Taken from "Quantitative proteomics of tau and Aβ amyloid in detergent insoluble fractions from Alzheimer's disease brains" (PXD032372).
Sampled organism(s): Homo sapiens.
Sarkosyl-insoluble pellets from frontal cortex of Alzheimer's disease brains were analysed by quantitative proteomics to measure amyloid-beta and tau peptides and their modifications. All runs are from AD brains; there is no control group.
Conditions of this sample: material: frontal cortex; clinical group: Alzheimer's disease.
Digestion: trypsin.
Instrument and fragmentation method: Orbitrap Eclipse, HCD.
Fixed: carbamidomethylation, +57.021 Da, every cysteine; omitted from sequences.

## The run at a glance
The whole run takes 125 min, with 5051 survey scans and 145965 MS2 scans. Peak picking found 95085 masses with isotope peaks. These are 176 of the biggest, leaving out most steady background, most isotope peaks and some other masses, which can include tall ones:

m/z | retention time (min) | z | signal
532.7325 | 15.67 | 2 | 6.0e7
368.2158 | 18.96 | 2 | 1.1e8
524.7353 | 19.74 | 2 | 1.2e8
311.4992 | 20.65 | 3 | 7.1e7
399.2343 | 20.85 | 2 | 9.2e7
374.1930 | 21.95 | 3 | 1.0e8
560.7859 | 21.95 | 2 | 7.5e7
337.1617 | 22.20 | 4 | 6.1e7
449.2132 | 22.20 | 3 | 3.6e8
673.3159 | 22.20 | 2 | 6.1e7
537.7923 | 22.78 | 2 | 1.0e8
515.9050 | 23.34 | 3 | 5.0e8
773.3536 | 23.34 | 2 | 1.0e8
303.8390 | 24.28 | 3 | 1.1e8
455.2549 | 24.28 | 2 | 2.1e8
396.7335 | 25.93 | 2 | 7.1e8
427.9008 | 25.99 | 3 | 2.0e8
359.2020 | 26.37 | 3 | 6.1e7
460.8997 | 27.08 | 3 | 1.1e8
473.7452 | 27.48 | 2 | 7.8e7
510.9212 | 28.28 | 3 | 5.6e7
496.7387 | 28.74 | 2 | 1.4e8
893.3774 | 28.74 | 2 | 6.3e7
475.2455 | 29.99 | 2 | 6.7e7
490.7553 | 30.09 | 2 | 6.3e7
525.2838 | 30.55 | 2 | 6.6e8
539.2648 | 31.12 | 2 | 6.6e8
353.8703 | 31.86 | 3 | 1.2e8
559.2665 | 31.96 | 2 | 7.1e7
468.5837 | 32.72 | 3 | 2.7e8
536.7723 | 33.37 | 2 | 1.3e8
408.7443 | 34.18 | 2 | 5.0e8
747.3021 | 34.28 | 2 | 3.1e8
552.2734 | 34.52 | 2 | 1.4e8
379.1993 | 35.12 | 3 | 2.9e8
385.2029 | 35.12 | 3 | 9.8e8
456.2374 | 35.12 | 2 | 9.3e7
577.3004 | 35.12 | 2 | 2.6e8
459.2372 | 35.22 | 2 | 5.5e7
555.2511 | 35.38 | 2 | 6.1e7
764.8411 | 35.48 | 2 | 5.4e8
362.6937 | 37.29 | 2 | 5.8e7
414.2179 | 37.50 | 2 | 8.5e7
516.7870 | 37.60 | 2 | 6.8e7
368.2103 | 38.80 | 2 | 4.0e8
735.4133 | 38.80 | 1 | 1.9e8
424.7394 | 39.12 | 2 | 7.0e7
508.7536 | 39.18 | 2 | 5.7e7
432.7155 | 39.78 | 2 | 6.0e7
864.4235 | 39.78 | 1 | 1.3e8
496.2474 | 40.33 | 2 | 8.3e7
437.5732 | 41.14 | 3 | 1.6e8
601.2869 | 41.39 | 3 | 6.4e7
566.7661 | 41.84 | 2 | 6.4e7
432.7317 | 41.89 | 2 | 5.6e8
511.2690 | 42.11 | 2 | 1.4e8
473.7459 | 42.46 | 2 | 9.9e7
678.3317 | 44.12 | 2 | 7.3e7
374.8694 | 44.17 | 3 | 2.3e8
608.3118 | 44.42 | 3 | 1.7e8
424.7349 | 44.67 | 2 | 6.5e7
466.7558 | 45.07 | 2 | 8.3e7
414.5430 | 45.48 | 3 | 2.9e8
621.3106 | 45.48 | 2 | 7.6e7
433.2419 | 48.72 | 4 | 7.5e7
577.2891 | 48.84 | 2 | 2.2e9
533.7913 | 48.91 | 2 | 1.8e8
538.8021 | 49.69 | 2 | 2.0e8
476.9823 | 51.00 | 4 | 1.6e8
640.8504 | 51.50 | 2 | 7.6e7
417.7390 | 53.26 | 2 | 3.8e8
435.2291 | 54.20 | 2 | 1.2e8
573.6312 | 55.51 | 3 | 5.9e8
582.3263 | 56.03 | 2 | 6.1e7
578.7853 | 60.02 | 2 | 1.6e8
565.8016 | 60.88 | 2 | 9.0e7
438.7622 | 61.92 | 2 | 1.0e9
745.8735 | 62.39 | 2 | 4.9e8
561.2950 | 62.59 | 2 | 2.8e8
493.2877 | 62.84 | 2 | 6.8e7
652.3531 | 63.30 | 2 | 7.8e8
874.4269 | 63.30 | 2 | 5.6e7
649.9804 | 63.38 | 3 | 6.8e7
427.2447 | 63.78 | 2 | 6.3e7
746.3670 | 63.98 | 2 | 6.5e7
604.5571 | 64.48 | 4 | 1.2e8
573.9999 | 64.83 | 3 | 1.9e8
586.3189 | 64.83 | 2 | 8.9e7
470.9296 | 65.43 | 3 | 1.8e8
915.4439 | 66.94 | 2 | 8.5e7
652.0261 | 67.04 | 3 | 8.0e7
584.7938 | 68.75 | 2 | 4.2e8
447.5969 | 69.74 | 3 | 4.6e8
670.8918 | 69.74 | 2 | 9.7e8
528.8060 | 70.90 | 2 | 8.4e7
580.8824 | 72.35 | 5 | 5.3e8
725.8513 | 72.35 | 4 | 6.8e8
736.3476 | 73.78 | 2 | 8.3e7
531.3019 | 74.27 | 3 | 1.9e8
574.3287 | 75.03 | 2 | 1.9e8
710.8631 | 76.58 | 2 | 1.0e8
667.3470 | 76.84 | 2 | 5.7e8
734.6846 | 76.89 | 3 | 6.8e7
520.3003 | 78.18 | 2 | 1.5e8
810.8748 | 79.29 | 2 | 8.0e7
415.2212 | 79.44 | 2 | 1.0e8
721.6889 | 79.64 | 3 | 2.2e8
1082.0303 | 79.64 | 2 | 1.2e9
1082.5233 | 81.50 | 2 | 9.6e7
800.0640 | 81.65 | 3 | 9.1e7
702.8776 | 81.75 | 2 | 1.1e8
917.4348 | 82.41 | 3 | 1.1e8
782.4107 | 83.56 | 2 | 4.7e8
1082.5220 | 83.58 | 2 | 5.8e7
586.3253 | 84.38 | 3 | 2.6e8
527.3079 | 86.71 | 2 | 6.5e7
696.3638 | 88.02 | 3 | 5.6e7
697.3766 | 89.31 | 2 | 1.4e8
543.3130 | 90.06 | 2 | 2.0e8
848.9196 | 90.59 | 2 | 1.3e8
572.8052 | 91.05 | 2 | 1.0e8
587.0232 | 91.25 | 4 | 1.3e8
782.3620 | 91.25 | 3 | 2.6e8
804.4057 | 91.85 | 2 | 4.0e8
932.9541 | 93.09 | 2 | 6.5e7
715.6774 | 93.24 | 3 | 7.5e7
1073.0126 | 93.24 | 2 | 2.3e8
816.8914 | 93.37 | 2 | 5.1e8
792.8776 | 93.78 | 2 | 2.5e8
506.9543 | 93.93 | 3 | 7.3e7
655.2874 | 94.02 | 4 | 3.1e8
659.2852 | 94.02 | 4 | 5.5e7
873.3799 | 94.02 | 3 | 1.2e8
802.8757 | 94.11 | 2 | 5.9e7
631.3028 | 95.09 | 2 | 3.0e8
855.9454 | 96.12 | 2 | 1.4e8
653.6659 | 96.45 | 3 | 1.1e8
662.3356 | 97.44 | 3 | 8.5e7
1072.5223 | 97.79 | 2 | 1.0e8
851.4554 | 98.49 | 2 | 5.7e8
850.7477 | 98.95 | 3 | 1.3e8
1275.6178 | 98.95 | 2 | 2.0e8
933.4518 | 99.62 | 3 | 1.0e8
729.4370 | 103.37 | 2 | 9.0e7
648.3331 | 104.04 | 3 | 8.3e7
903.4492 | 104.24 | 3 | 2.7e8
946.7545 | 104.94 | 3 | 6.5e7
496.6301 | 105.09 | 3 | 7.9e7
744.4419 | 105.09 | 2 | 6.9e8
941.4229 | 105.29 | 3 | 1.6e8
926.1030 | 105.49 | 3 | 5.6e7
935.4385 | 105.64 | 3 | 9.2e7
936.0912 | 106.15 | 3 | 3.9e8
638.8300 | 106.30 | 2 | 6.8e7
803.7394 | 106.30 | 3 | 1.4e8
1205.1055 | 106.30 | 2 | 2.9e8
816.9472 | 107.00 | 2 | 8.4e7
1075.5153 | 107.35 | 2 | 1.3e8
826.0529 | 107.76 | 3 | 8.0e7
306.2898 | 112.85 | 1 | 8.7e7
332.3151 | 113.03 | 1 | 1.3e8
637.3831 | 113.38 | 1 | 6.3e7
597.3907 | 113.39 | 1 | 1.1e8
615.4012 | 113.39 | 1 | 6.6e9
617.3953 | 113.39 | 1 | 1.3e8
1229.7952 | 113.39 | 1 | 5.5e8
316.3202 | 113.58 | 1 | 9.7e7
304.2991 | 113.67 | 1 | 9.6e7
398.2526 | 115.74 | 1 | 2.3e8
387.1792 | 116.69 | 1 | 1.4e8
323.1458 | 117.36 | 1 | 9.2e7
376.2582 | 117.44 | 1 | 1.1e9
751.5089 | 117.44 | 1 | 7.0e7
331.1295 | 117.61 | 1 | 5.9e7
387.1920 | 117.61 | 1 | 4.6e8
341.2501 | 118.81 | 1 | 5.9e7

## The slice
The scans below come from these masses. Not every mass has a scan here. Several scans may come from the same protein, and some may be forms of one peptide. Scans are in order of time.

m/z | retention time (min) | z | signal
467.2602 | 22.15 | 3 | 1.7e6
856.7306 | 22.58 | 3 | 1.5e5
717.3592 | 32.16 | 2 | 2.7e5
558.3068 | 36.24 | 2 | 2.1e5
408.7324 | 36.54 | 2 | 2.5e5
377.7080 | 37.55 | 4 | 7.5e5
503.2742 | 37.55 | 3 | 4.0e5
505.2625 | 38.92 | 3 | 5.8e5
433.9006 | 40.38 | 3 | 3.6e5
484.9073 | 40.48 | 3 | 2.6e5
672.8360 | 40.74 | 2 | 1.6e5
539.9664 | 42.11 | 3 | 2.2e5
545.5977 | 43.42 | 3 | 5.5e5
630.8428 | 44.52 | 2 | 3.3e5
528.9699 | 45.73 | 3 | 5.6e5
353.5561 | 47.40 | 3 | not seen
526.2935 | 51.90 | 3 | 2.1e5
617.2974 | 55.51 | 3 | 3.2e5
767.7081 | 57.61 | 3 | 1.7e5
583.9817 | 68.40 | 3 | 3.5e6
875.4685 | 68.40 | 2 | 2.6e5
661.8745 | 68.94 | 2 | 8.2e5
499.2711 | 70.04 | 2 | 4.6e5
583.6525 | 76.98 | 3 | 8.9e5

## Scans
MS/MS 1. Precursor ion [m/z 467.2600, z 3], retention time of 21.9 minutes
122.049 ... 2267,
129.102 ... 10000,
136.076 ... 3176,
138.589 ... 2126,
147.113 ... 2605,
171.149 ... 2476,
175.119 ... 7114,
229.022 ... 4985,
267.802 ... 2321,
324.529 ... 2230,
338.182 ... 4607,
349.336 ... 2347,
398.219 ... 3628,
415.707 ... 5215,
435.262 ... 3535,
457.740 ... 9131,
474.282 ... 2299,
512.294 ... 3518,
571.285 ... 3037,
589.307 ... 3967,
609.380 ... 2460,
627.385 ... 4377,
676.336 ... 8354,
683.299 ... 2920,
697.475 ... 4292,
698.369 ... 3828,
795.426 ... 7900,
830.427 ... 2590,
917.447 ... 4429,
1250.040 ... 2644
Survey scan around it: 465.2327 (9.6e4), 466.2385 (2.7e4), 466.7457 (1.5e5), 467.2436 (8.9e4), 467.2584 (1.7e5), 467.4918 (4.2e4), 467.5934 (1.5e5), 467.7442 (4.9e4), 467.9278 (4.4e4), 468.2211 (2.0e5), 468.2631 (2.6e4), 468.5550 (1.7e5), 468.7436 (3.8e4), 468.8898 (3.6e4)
Ion assignments: y1 +R = 175.119 | y4 +GNK = 474.282 | y5 +D = 589.307 | y6 +S = 676.336 | y8 +GP = 830.427 | y8++ = 415.707 | y9 +S = 917.447 | b6 = 627.385 | b6-H2O = 609.380
Peptide call: KLQLSGPSDGNKR
Confidence: near certain, 99%
Protein: Protein FAM171A2 (FAM171A2, A8MVW0)

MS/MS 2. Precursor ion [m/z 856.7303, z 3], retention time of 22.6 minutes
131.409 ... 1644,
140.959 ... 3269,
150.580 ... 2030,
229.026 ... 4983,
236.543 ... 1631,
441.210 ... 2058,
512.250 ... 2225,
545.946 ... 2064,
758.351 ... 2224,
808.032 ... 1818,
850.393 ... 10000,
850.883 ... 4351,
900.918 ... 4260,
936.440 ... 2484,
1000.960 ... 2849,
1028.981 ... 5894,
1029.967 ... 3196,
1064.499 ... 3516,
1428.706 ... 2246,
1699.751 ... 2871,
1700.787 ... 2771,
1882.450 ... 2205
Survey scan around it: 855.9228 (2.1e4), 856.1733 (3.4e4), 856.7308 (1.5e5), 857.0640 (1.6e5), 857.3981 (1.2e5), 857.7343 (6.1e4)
Ion assignments: y20++ = 758.351 | y22++ +PS = 850.393 | y23++ +T = 900.918 | y24++ +A = 936.440 | y27++ +GGA = 1028.981 | y28++ +A = 1064.499 | b5 = 441.210 | b6 +A = 512.250
Peptide call: AGPNTAGGAATPSSGGGGGGGGSGGGAGGERPK
Confidence: toss-up, 60%
Protein: Kinesin-like protein KIF3C (KIF3C, O14782), if the peptide is right

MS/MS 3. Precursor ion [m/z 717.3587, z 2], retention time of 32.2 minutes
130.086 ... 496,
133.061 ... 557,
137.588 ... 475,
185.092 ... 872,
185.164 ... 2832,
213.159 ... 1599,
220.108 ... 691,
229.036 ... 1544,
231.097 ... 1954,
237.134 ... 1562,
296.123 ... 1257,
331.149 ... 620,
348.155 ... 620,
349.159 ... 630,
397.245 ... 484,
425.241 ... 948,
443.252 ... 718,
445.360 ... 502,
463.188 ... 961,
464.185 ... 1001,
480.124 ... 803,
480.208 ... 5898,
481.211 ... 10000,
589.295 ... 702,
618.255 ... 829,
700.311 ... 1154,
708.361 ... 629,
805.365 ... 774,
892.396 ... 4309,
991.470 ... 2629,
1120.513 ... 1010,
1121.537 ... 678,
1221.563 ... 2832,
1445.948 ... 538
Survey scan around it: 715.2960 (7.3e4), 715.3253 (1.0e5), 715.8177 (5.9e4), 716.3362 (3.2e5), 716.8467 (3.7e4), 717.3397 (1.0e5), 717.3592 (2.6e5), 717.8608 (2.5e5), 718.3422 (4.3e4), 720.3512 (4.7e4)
Ion assignments: y5 = 589.295 | y7 +SE = 805.365 | y8 +S = 892.396 | y9 +V = 991.470 | y10 +E = 1120.513 | y11 +T = 1221.563 | b2 +VL = 213.159 | b4 +TE = 443.252 | y1-NH3 = 130.086 | b4-H2O = 425.241 | a2 = 185.164 | parent-H2O++ = 708.361
Peptide call: VLTEVSSENEAQK
Confidence: near certain, 99%
Protein: Nesprin-1 (SYNE1, Q8NF91)

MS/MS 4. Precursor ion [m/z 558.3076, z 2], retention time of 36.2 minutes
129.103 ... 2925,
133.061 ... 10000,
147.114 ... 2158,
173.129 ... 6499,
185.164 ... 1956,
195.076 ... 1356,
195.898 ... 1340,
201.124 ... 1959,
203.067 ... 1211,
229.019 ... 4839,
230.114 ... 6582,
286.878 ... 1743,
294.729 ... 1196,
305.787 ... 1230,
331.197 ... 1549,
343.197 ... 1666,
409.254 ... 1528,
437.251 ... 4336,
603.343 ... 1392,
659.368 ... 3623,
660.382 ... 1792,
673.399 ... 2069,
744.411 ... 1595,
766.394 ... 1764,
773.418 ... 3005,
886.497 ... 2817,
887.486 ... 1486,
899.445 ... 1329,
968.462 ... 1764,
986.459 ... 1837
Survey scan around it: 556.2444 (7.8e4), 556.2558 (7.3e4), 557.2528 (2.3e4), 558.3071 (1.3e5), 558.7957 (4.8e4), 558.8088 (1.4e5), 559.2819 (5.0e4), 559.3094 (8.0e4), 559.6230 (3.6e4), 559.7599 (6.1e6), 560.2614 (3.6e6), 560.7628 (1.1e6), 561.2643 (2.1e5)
Ion assignments: y1 +K = 147.114 | y6 = 659.368 | y7 +N = 773.418 | y8 +L = 886.497 | b2 +TQ = 230.114 | b3 +L = 343.197 | y1-H2O = 129.103
Peptide call: TQLNPSSLQK
Confidence: very likely, 90%
Protein: MAP/microtubule affinity-regulating kinase 4 (MARK4, Q96L34)

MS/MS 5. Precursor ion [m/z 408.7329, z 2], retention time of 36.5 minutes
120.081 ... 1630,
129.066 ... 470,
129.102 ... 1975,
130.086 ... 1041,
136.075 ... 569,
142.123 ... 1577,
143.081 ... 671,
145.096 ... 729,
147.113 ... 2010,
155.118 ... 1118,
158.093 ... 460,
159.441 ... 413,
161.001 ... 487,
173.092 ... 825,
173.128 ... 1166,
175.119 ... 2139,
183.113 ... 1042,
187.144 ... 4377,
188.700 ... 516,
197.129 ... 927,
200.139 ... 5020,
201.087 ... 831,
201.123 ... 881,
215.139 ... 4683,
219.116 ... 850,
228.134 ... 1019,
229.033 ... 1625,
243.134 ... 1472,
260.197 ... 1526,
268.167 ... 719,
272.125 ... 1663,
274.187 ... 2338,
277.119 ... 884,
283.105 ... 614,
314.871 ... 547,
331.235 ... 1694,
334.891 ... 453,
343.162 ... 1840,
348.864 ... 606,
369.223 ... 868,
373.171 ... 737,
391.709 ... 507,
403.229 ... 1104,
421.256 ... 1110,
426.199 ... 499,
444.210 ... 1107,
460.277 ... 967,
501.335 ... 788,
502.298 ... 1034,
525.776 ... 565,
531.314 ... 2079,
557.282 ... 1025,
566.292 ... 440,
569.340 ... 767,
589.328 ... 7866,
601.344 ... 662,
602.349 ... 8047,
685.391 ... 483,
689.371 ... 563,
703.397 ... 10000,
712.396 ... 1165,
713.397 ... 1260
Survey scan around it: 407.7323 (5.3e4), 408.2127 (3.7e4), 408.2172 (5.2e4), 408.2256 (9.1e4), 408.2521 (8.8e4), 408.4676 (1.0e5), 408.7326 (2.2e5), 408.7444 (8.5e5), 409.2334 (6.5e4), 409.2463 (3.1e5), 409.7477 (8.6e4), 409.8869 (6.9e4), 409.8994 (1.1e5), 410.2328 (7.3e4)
Ion assignments: y1 +R = 175.119 | y2 +V = 274.187 | y3 +E = 403.229 | y4 +V = 502.298 | y5 +S = 589.328 | b2 +NL = 228.134 | y1-NH3 = 158.093 | y6-NH3 = 685.391 | a2 = 200.139
Peptide call: NLSVEVR
Confidence: very likely, 95%
Protein: Nesprin-1 (SYNE1, Q8NF91)
Probably co-isolated: ITAAEALK, charge 2, m/z 408.74; its peaks: y1 = 147.113 | b2 = 215.139 | y2 = 260.197 | y3 = 331.235 | y4 = 460.277 | y5 = 531.314 | y6 = 602.349 | y7 = 703.397

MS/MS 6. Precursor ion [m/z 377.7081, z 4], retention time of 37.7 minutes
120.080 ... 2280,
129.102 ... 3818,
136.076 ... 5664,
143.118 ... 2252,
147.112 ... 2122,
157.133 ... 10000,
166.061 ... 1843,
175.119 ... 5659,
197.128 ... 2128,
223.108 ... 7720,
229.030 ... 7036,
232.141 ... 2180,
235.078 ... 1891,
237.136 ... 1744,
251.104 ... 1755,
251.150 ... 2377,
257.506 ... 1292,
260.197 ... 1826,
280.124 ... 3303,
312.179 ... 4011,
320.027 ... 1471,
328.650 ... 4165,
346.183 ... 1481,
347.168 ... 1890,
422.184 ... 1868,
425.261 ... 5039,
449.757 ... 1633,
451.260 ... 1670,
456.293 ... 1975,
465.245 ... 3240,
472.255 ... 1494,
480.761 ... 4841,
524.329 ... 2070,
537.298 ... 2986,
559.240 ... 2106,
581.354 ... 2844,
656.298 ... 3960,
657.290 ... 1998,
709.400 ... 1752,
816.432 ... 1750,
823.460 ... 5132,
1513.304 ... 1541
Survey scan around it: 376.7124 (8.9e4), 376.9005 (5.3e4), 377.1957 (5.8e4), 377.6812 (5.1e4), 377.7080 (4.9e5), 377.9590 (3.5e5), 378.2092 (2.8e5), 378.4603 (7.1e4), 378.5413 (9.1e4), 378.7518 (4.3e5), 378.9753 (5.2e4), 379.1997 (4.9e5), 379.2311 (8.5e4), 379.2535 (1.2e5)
Ion assignments: y1 +R = 175.119 | y2 +H = 312.179 | y3 +I = 425.261 | y4 +V = 524.329 | y5 +G = 581.354 | y6 +Q = 709.400 | y7 +N = 823.460 | y8++ +H = 480.761 | y9++ +L = 537.298 | y8-NH3++ = 472.255 | a2 = 157.133 | internal SY-CO = 223.108 | internal SY = 251.104 | internal LH = 251.150 | imm Y = 136.076
Peptide call: ALSYLHNQGVIHR
Confidence: near certain, 99%
Protein: Serine/threonine-protein kinase PAK 5 (PAK5, Q9P286)

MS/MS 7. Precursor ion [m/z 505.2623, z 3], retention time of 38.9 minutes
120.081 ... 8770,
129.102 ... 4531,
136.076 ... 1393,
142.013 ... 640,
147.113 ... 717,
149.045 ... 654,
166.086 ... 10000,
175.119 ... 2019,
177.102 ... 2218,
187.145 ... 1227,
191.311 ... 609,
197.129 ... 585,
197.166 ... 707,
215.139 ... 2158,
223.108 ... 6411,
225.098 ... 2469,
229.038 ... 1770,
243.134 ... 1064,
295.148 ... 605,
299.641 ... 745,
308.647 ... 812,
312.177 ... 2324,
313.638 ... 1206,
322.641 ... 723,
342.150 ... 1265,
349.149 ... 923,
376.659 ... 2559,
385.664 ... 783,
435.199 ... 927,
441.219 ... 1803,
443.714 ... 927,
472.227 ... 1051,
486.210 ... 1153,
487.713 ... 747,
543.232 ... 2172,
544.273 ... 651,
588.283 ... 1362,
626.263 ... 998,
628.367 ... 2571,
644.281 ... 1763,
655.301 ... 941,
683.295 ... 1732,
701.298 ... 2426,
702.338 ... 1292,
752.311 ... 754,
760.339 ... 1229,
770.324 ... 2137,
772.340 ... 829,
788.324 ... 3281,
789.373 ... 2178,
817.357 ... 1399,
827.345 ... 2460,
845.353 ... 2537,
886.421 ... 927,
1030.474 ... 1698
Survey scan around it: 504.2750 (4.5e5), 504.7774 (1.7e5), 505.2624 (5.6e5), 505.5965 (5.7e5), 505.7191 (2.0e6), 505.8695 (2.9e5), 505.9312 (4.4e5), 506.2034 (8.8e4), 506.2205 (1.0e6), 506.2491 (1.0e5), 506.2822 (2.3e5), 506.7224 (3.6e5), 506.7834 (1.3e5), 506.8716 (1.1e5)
Ion assignments: y1 +R = 175.119 | y2 +H = 312.177 | y3 +E = 441.219 | y4 +F = 588.283 | y5 +N = 702.338 | y6 +S = 789.373 | y7 +P = 886.421 | y7++ = 443.714 | y8++ +G = 472.227 | y9 +S = 1030.474 | b6 = 628.367 | y2-NH3 = 295.148 | y6-NH3 = 772.340 | y7-NH3++ = 435.199 | internal SNF = 349.149 | imm F = 120.081
Peptide call: KIEISGPSNFEHR
Confidence: near certain, 99%
Protein: Serine/threonine-protein kinase PAK 5 (PAK5, Q9P286)

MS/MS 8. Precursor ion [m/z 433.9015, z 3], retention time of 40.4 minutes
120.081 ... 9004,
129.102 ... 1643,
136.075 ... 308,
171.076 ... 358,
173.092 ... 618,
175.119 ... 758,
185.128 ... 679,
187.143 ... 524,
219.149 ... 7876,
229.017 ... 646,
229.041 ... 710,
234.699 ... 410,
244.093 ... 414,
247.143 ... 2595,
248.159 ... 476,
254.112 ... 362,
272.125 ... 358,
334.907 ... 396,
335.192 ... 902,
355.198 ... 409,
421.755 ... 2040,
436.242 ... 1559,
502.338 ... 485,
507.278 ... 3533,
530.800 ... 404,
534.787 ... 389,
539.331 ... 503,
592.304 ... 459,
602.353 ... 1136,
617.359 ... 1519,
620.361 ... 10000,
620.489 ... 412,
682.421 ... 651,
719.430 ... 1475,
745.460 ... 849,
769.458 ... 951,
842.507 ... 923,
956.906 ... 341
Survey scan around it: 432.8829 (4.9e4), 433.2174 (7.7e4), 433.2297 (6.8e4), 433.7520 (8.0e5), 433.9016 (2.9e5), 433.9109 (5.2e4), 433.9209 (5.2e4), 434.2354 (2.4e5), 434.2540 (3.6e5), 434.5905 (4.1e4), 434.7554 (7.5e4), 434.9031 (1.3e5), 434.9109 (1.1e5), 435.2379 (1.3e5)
Ion assignments: y1 +R = 175.119 | y4 +TLL = 502.338 | y5 +D = 617.359 | y6 +K = 745.460 | y7 +P = 842.507 | y7++ = 421.755 | y9-H2O++ = 534.787 | y10-NH3++ = 592.304
Peptide call: VNEDPKDTLLR
Confidence: very likely, 90%
Protein: Kinesin-like protein KIF3C (KIF3C, O14782)
Probably co-isolated: FVIATSTK, charge 2, m/z 433.75; its peaks: b2 = 247.143 | y2 = 248.159 | y3 = 335.192 | y4 = 436.242 | y5 = 507.278 | y6 = 620.361 | y7 = 719.430

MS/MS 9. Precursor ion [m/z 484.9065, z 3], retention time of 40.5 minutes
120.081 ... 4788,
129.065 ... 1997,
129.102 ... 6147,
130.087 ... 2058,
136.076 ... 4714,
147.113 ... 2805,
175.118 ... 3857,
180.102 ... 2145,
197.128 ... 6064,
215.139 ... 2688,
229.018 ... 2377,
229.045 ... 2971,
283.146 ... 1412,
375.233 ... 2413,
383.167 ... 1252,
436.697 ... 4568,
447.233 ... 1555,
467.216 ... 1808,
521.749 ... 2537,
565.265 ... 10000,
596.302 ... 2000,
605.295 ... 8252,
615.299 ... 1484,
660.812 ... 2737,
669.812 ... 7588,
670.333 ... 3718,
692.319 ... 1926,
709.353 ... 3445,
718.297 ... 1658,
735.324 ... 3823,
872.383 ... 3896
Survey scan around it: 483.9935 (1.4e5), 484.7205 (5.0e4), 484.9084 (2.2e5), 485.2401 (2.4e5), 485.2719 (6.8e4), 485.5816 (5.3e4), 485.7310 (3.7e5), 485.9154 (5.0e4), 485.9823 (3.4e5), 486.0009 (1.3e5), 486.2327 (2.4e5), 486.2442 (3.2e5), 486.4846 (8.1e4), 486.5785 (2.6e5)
Ion assignments: y1 +K = 147.113 | y5 = 735.324 | y6 +H = 872.383 | y6++ = 436.697 | y8++ +AV = 521.749 | y9++ +S = 565.265 | y1-H2O = 129.102 | y1-NH3 = 130.087 | y5-NH3 = 718.297 | a2 = 197.128 | imm Y = 136.076
Peptide call: [Gln->pyro-Glu]-QIVSAVHYCHQK
Confidence: very likely, 90%
Protein: MAP/microtubule affinity-regulating kinase 4 (MARK4, Q96L34)

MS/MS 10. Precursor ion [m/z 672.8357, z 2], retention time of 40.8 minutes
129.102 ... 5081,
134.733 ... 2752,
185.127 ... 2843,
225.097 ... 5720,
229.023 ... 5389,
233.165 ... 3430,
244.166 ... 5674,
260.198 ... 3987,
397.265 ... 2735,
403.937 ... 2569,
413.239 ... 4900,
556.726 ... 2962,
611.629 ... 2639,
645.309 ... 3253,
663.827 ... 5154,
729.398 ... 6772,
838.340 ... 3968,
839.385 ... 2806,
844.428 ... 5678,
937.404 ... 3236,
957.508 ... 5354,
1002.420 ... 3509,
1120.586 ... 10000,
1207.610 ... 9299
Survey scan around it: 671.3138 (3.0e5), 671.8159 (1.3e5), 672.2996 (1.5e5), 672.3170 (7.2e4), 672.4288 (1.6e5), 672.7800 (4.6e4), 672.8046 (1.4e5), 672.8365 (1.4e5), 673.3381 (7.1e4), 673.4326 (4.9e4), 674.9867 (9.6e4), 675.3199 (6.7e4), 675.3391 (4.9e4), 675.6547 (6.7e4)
Ion assignments: y8 = 729.398 | y9 +D = 844.428 | y10 +I = 957.508 | y11 +Y = 1120.586 | y12 +S = 1207.610 | b2 +HS = 225.097 | parent-H2O++ = 663.827
Peptide call: HSYIDLQAGGGAR
Confidence: very likely, 90%
Protein: Protein FAM171A2 (FAM171A2, A8MVW0)

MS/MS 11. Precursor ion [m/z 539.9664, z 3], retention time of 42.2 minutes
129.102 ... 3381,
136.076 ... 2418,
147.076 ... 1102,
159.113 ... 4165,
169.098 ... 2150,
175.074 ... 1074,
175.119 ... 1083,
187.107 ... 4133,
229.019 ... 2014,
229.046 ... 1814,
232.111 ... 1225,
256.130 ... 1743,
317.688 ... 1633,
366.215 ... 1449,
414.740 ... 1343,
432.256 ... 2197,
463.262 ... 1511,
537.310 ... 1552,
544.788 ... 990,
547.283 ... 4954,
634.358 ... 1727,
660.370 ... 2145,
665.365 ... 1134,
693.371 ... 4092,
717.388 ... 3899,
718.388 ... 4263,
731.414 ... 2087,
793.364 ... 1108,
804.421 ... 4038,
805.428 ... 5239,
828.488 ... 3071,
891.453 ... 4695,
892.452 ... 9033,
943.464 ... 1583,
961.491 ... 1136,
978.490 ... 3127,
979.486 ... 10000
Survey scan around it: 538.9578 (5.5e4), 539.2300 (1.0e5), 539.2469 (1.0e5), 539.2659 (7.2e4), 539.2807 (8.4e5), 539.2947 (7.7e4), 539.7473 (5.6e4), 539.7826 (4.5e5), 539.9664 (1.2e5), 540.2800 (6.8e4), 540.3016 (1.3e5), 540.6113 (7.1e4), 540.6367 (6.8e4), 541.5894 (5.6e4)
Ion assignments: y1 +R = 175.119 | y5 = 537.310 | y6 +P = 634.358 | y6++ = 317.688 | y7 +P = 731.414 | y7++ = 366.215 | y8 +P = 828.488 | y8++ = 414.740 | y9++ +P = 463.262 | b7 = 693.371
Peptide call: ERAPPAAPPPPPAPPR
Confidence: very likely, 90%
Protein: Protein FAM171A2 (FAM171A2, A8MVW0)
Probably co-isolated: VSSSGLDSLGR, charge 2, m/z 539.28; its peaks: b2 = 187.107 | y4 = 432.256 | y5 = 547.283 | y6 = 660.370 | y7 = 717.388 | y8 = 804.421 | y9 = 891.453 | y10 = 978.490

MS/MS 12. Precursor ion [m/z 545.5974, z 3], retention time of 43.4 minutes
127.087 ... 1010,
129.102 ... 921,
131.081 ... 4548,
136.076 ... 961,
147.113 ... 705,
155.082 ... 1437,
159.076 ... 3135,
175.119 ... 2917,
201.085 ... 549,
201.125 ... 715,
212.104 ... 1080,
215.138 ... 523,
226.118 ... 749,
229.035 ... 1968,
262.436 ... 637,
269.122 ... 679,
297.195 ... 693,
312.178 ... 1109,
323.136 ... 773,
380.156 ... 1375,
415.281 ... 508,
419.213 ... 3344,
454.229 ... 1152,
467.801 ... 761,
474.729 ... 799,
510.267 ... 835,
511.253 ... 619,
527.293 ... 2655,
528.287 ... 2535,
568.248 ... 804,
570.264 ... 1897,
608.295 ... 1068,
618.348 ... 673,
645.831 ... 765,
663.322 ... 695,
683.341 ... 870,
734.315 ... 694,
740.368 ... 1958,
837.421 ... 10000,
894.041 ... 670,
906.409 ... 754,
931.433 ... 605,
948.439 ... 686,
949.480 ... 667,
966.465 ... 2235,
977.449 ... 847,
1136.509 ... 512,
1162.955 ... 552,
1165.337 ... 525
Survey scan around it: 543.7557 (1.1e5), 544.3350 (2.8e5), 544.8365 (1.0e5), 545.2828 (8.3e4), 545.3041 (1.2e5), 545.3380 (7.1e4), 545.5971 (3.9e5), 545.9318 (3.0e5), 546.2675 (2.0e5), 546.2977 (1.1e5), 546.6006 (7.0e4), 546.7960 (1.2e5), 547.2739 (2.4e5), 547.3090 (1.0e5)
Ion assignments: y1 +R = 175.119 | y2 +H = 312.178 | y4 +EE = 570.264 | y5 +L = 683.341 | y6 +G = 740.368 | y7 +P = 837.421 | y7++ = 419.213 | y8 +E = 966.465 | y12++ = 645.831 | b2 +SA = 159.076 | y8-H2O++ = 474.729 | a2 = 131.081 | internal GP-CO = 127.087 | internal GP = 155.082 | internal AE = 201.085 | internal GPG = 212.104 | internal GPGG = 269.122 | internal PGGLE = 454.229
Peptide call: SAEGPGGLEPGLEEHR
Confidence: near certain, 99%
Protein: Protein FAM171A2 (FAM171A2, A8MVW0)

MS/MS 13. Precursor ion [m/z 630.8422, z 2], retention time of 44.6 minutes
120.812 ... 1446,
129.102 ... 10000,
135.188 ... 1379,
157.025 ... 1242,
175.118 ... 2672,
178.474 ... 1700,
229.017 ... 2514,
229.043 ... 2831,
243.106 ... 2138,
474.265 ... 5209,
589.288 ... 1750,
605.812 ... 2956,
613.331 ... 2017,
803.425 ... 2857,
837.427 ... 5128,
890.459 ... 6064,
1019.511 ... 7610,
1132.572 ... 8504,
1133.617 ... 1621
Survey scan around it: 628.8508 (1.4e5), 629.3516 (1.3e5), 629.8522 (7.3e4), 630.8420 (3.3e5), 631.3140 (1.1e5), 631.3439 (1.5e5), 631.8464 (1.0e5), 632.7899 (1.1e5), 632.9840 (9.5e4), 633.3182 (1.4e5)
Ion assignments: y1 +R = 175.118 | y4 +GLE = 474.265 | y5 +D = 589.288 | y7 +TL = 803.425 | y8 +S = 890.459 | y9 +E = 1019.511 | y10 +L = 1132.572
Peptide call: KLESTLDGLER
Confidence: near certain, 99%
Protein: Nesprin-1 (SYNE1, Q8NF91)

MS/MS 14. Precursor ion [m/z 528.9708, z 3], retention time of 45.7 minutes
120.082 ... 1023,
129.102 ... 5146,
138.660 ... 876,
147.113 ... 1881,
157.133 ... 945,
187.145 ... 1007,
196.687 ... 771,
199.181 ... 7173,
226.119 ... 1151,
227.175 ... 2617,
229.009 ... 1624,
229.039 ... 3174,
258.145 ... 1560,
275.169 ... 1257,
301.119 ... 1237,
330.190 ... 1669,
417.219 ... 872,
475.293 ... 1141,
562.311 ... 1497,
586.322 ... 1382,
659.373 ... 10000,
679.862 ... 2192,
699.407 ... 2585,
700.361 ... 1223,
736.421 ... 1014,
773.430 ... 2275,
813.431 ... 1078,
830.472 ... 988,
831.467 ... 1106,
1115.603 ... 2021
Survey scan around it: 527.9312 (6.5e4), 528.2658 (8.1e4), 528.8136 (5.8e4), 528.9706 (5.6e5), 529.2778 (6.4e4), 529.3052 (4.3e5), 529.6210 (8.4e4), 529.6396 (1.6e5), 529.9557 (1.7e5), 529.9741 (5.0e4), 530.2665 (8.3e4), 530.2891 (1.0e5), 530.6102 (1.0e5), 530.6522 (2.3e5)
Relative to scan 4, this peptide measures about 469.29 Da heavier. Shared peaks include that scan's y1, y6 and y7. Shifted by that mass: scan 4's b2 to 699.407 (b6 here).
Ion assignments: y1 +K = 147.113 | y2 +Q = 275.169 | y4 +SL = 475.293 | y5 +S = 562.311 | y6 +P = 659.373 | y6++ = 330.190 | y7 +N = 773.430 | y10 +TQL = 1115.603 | y12++ +DK = 679.862 | y13++ +I = 736.421 | b2 +II = 227.175 | b6 = 699.407 | y1-H2O = 129.102 | y2-NH3 = 258.145 | a2 = 199.181
Peptide call: IIDKTQLNPSSLQK
Confidence: near certain, 99%
Protein: MAP/microtubule affinity-regulating kinase 4 (MARK4, Q96L34)

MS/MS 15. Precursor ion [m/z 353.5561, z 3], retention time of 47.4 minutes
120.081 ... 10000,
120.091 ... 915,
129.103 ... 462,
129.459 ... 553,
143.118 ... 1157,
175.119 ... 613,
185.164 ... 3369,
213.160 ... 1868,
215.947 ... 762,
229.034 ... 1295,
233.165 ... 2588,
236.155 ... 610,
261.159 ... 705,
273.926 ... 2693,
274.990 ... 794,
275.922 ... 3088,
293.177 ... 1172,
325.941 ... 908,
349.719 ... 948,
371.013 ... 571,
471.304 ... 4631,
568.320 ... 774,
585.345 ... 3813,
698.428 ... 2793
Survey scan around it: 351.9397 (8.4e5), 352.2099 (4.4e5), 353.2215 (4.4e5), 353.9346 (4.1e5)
Ion assignments: y1 +R = 175.119 | y4 +PAK = 471.304 | y4++ = 236.155 | y5 +N = 585.345 | y5++ = 293.177 | y6 +L = 698.428 | y6++ = 349.719 | b2 +FL = 261.159 | y5-NH3 = 568.320 | a2 = 233.165 | internal LV-CO = 185.164 | internal LV = 213.160 | imm F = 120.081
Peptide call: FLVLNPAKR as its M+1 isotope
Confidence: near certain, 99%
Protein: MAP/microtubule affinity-regulating kinase 4 (MARK4, Q96L34)

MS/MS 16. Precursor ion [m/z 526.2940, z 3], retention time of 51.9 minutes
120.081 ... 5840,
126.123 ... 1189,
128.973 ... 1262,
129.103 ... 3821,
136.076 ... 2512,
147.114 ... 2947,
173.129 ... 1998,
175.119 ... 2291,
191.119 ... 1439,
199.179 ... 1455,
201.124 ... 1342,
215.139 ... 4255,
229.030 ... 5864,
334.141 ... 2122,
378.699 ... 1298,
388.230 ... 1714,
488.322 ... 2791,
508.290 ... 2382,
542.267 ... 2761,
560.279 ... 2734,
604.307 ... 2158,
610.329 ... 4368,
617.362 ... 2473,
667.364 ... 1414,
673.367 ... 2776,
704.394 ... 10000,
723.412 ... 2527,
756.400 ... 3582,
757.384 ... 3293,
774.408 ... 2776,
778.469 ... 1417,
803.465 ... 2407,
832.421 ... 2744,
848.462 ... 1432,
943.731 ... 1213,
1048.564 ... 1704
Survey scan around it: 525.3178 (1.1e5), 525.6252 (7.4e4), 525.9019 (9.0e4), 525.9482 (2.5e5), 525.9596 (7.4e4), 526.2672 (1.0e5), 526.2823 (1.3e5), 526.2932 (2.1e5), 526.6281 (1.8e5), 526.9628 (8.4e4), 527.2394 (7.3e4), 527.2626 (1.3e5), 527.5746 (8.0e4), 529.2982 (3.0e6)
Ion assignments: y1 +R = 175.119 | y4 +VLT = 488.322 | y5 +E = 617.362 | y6 +S = 704.394 | y7 +V = 803.465 | b5 = 560.279 | b6 +L = 673.367 | b7 +T = 774.408 | b5-H2O = 542.267 | b7-H2O = 756.400 | b7-NH3 = 757.384 | b7-H2O++ = 378.699
Peptide call: RTQSSLTVSEVLTR
Confidence: near certain, 99%
Protein: Leucine zipper protein 1 (LUZP1, Q86V48)

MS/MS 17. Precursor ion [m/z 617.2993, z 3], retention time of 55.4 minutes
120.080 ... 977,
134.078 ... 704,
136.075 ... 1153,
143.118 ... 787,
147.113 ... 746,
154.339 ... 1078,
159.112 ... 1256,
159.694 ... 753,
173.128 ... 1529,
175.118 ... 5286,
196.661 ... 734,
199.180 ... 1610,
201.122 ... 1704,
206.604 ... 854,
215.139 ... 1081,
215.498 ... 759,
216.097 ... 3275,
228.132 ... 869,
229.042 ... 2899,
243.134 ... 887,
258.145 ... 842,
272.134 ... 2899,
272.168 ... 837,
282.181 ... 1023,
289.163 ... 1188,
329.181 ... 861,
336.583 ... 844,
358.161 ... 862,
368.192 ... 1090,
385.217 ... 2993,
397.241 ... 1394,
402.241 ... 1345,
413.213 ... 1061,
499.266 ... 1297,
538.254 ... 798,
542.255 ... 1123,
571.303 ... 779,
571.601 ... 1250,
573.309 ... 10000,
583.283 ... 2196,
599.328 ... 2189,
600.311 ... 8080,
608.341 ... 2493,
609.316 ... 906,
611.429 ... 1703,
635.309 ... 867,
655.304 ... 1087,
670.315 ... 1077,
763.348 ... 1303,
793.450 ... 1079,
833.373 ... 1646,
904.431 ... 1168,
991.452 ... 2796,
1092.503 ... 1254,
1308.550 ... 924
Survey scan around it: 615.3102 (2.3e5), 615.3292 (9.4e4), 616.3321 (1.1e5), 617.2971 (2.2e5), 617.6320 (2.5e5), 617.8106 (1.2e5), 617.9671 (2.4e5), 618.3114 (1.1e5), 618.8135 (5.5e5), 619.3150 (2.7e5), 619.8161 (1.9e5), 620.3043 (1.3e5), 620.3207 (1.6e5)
Ion assignments: y1 +K = 147.113 | y3 +HE = 413.213 | y4 +E = 542.255 | y5 +Q = 670.315 | y6 +Y = 833.373 | y7 +A = 904.431 | y8 +S = 991.452 | y9 +T = 1092.503 | y11 +DT = 1308.550 | y2-H2O = 258.145 | b3-H2O = 282.181 | a2 = 159.112 | imm Y = 136.075
Peptide call: VSLLEDTTSAYQEHEK
Confidence: near certain, 99%
Protein: Nesprin-1 (SYNE1, Q8NF91)

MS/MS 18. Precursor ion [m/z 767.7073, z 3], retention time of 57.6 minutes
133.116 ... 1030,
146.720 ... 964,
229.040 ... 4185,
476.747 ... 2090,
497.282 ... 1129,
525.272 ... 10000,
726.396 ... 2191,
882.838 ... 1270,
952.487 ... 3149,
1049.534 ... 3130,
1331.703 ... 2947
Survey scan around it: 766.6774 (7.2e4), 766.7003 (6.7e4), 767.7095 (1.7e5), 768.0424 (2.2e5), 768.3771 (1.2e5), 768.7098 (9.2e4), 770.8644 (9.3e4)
Ion assignments: y5 = 497.282 | y8 +GTA = 726.396 | y10 +PE = 952.487 | y10++ = 476.747 | y11 +P = 1049.534 | y11++ = 525.272
Peptide call: LGGEAGAAGVGDEPAPPEGTAPGPAR
Confidence: toss-up, 60%
Protein: Protein FAM171A2 (FAM171A2, A8MVW0), if the peptide is right

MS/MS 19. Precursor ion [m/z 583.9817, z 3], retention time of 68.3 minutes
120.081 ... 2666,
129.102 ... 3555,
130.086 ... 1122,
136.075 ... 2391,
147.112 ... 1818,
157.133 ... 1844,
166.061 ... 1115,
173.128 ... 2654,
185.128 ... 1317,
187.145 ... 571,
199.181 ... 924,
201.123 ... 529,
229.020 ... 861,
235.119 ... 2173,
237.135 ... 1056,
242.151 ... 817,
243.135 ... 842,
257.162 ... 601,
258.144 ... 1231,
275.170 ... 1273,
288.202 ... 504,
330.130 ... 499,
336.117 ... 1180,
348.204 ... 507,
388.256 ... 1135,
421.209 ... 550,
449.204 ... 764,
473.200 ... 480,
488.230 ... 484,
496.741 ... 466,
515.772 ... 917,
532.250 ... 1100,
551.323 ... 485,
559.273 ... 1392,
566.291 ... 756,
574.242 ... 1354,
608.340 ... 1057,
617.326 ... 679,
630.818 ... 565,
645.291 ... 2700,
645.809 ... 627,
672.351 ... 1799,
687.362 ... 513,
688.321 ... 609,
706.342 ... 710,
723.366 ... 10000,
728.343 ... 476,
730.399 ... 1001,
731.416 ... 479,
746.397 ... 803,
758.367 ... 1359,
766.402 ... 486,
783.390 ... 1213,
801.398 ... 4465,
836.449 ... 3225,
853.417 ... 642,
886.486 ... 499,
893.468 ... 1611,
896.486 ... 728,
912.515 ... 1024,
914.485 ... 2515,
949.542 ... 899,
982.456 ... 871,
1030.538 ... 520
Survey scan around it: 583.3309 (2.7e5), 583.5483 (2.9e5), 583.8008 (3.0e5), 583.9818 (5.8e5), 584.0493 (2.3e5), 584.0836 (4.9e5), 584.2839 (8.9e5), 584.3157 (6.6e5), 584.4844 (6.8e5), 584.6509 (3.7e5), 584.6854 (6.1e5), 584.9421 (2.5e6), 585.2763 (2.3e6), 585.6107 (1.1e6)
Ion assignments: y1 +K = 147.112 | y2 +Q = 275.170 | y3 +I = 388.256 | y4 +Y = 551.323 | y5 +G = 608.340 | y6 +N[Deamidated] = 723.366 | y7 +I = 836.449 | y8 +L = 949.542 | b4 = 488.230 | b5 +A = 559.273 | b6 +L = 672.351 | b7 +E = 801.398 | b8 +L = 914.485 | y1-H2O = 129.102 | y1-NH3 = 130.086 | y2-H2O = 257.162 | y2-NH3 = 258.144 | y6-NH3 = 706.342 | y12-H2O++ = 687.362 | b7-H2O = 783.390 | b8-H2O = 896.486 | a8 = 886.486 | internal AL-CO = 157.133 | internal AL = 185.128 | internal IQ = 242.151 | internal LE = 243.135 | internal EEA = 330.130 | internal N[Deamidated]GY = 336.117 | internal IN[Deamidated]GY = 449.204 | imm Y = 136.075
Peptide call: TKEEALELIN[Deamidated]GYIQK
Confidence: near certain, 98%
Protein: Peptidyl-prolyl cis-trans isomerase NIMA-interacting 1 (PIN1, Q13526)

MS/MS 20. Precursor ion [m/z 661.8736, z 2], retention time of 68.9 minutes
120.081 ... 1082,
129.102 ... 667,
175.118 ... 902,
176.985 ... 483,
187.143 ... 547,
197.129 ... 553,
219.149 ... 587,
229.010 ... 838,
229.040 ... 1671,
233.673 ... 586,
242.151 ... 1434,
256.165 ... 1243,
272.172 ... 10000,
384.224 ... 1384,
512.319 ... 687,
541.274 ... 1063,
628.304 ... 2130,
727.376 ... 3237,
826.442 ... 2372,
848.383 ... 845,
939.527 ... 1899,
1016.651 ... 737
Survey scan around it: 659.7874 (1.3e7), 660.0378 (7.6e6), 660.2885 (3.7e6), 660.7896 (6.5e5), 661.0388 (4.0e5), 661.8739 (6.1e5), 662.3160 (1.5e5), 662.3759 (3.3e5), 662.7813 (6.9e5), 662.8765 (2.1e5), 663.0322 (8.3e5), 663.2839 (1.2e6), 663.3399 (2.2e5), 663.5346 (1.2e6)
Ion assignments: y1 +R = 175.118 | y2 +P = 272.172 | y5 +PGD = 541.274 | y6 +S = 628.304 | y7 +V = 727.376 | y8 +V = 826.442 | y9 +L = 939.527 | b3 +AAL = 256.165 | b4 +Q = 384.224 | internal LQ = 242.151
Peptide call: AALQLVVSPGDPR
Confidence: near certain, 99%
Protein: Serine/threonine-protein kinase PAK 5 (PAK5, Q9P286)

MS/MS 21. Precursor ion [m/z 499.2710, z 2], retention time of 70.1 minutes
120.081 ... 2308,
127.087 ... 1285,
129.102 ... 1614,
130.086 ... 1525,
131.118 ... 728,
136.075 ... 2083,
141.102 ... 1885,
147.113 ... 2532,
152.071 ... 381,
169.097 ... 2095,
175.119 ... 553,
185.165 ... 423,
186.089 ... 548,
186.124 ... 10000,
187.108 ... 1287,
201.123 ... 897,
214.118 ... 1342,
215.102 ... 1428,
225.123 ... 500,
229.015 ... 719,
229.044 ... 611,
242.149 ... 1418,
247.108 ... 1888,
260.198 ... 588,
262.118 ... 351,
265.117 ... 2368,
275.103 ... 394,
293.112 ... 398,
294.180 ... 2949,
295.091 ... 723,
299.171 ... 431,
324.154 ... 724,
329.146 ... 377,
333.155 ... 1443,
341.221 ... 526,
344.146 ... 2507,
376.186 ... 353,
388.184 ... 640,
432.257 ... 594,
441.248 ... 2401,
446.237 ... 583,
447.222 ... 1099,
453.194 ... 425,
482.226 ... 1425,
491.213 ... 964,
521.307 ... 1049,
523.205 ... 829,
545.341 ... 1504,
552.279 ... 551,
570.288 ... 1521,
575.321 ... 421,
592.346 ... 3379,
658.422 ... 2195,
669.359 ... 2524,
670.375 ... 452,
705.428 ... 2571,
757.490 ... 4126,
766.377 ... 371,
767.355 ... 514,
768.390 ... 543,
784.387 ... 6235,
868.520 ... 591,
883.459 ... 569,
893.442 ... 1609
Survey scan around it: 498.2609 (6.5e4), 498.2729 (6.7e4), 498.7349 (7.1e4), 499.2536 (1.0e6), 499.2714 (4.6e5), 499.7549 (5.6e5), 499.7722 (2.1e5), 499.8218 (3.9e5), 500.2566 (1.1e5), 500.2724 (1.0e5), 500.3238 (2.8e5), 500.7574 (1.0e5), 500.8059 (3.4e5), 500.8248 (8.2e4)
Ion assignments: y1 +K = 147.113 | y2 +I = 260.198 | y4 +NF = 521.307 | y5 +A = 592.346 | y6 +L = 705.428 | b2 +EY = 293.112 | y1-H2O = 129.102 | y1-NH3 = 130.086 | y5-NH3 = 575.321 | b2-H2O = 275.103 | b3-H2O = 388.184 | a2 = 265.117 | internal LAN = 299.171 | internal ANF = 333.155 | internal LANF = 446.237 | imm F = 120.081 | imm Y = 136.075
Peptide call: EYLANFIK
Confidence: near certain, 99%
Protein: Serine/threonine-protein kinase PAK 5 (PAK5, Q9P286)
Probably co-isolated: NVDVEFFK, charge 2, m/z 499.25; its peaks: b2 = 214.118 | y2 = 294.180 | b3 = 329.146 | y3 = 441.248 | y4 = 570.288 | y5 = 669.359 | y6 = 784.387 | y7 = 883.459

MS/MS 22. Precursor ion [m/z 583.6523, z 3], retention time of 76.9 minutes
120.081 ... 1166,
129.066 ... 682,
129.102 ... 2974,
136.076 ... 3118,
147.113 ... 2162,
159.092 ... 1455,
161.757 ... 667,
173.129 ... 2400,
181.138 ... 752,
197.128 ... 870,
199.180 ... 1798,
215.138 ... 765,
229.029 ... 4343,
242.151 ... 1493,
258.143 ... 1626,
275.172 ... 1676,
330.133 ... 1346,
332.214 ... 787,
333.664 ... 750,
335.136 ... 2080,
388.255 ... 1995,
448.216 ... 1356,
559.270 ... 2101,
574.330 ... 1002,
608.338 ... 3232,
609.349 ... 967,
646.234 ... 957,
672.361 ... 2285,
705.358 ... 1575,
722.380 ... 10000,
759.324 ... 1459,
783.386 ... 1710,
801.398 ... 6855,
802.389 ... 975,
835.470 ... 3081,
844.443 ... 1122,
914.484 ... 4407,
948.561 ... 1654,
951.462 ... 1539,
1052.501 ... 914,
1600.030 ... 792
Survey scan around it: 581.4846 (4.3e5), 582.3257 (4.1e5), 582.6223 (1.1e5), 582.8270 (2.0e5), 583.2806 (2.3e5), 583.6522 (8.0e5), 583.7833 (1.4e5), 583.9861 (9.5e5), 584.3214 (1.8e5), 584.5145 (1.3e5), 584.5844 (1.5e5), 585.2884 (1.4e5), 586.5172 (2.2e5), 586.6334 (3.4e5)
Against scan 19, the neutral mass is about 0.99 Da lighter. The peaks in common include that scan's b5, b6, b7, b8, y1, y2, y3 and y5. Moved by the same mass: that scan's y6 to 722.380, y7 to 835.470, y8 to 948.561.
Ion assignments: y1 +K = 147.113 | y2 +Q = 275.172 | y3 +I = 388.255 | y5 +GY = 608.338 | y6 +N = 722.380 | y7 +I = 835.470 | y8 +L = 948.561 | b5 = 559.270 | b6 +L = 672.361 | b7 +E = 801.398 | b8 +L = 914.484 | y1-H2O = 129.102 | y2-NH3 = 258.143 | y6-NH3 = 705.358 | b7-H2O = 783.386 | internal IQ = 242.151 | internal NGY = 335.136 | internal INGY = 448.216 | imm Y = 136.076
Peptide call: TKEEALELINGYIQK
Confidence: near certain, 99%
Protein: Peptidyl-prolyl cis-trans isomerase NIMA-interacting 1 (PIN1, Q13526)

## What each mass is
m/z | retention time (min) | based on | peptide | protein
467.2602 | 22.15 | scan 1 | KLQLSGPSDGNKR | FAM171A2
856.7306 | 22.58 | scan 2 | AGPNTAGGAATPSSGGGGGGGGSGGGAGGERPK (uncertain) | KIF3C, if the peptide is right
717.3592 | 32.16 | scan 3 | VLTEVSSENEAQK | SYNE1
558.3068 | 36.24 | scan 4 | TQLNPSSLQK | MARK4
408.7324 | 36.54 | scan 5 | NLSVEVR | SYNE1
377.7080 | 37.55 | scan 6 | ALSYLHNQGVIHR | PAK5
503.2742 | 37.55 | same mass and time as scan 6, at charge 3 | ALSYLHNQGVIHR | PAK5
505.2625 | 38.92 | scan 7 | KIEISGPSNFEHR | PAK5
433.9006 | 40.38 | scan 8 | VNEDPKDTLLR | KIF3C
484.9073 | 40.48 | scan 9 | [Gln->pyro-Glu]-QIVSAVHYCHQK | MARK4
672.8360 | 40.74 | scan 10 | HSYIDLQAGGGAR | FAM171A2
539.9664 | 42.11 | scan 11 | ERAPPAAPPPPPAPPR | FAM171A2
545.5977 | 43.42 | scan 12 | SAEGPGGLEPGLEEHR | FAM171A2
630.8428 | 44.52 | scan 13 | KLESTLDGLER | SYNE1
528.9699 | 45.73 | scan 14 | IIDKTQLNPSSLQK | MARK4
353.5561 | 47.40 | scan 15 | FLVLNPAKR as its M+1 isotope | MARK4
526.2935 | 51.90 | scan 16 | RTQSSLTVSEVLTR | LUZP1
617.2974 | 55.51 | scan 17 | VSLLEDTTSAYQEHEK | SYNE1
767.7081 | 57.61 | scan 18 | LGGEAGAAGVGDEPAPPEGTAPGPAR (uncertain) | FAM171A2, if the peptide is right
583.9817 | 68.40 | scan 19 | TKEEALELIN[Deamidated]GYIQK | PIN1
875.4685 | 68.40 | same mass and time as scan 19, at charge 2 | TKEEALELIN[Deamidated]GYIQK | PIN1
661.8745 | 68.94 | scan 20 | AALQLVVSPGDPR | PAK5
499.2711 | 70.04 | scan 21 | EYLANFIK | PAK5
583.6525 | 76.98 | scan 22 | TKEEALELINGYIQK | PIN1

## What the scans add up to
- Scans 1, 10, 11 and 12: 4 peptides of Protein FAM171A2 (FAM171A2, A8MVW0). These scans cover residues 353-365, 446-461, 668-680 and 708-723 of its 826 residues. Scan 18 may belong here too.
- Scans 3, 5, 13 and 17: 4 peptides of Nesprin-1 (SYNE1, Q8NF91). These scans cover residues 596-602, 1190-1202, 1316-1326 and 4770-4785 of its 8797 residues.
- Scans 4, 9, 14 and 15: 4 peptides of MAP/microtubule affinity-regulating kinase 4 (MARK4, Q96L34). These scans cover residues 89-102, 164-175 and 290-298 of its 752 residues.
- Scans 6, 7, 20 and 21: 4 peptides of Serine/threonine-protein kinase PAK 5 (PAK5, Q9P286). These scans cover residues 8-20, 434-454 and 555-567 of its 719 residues.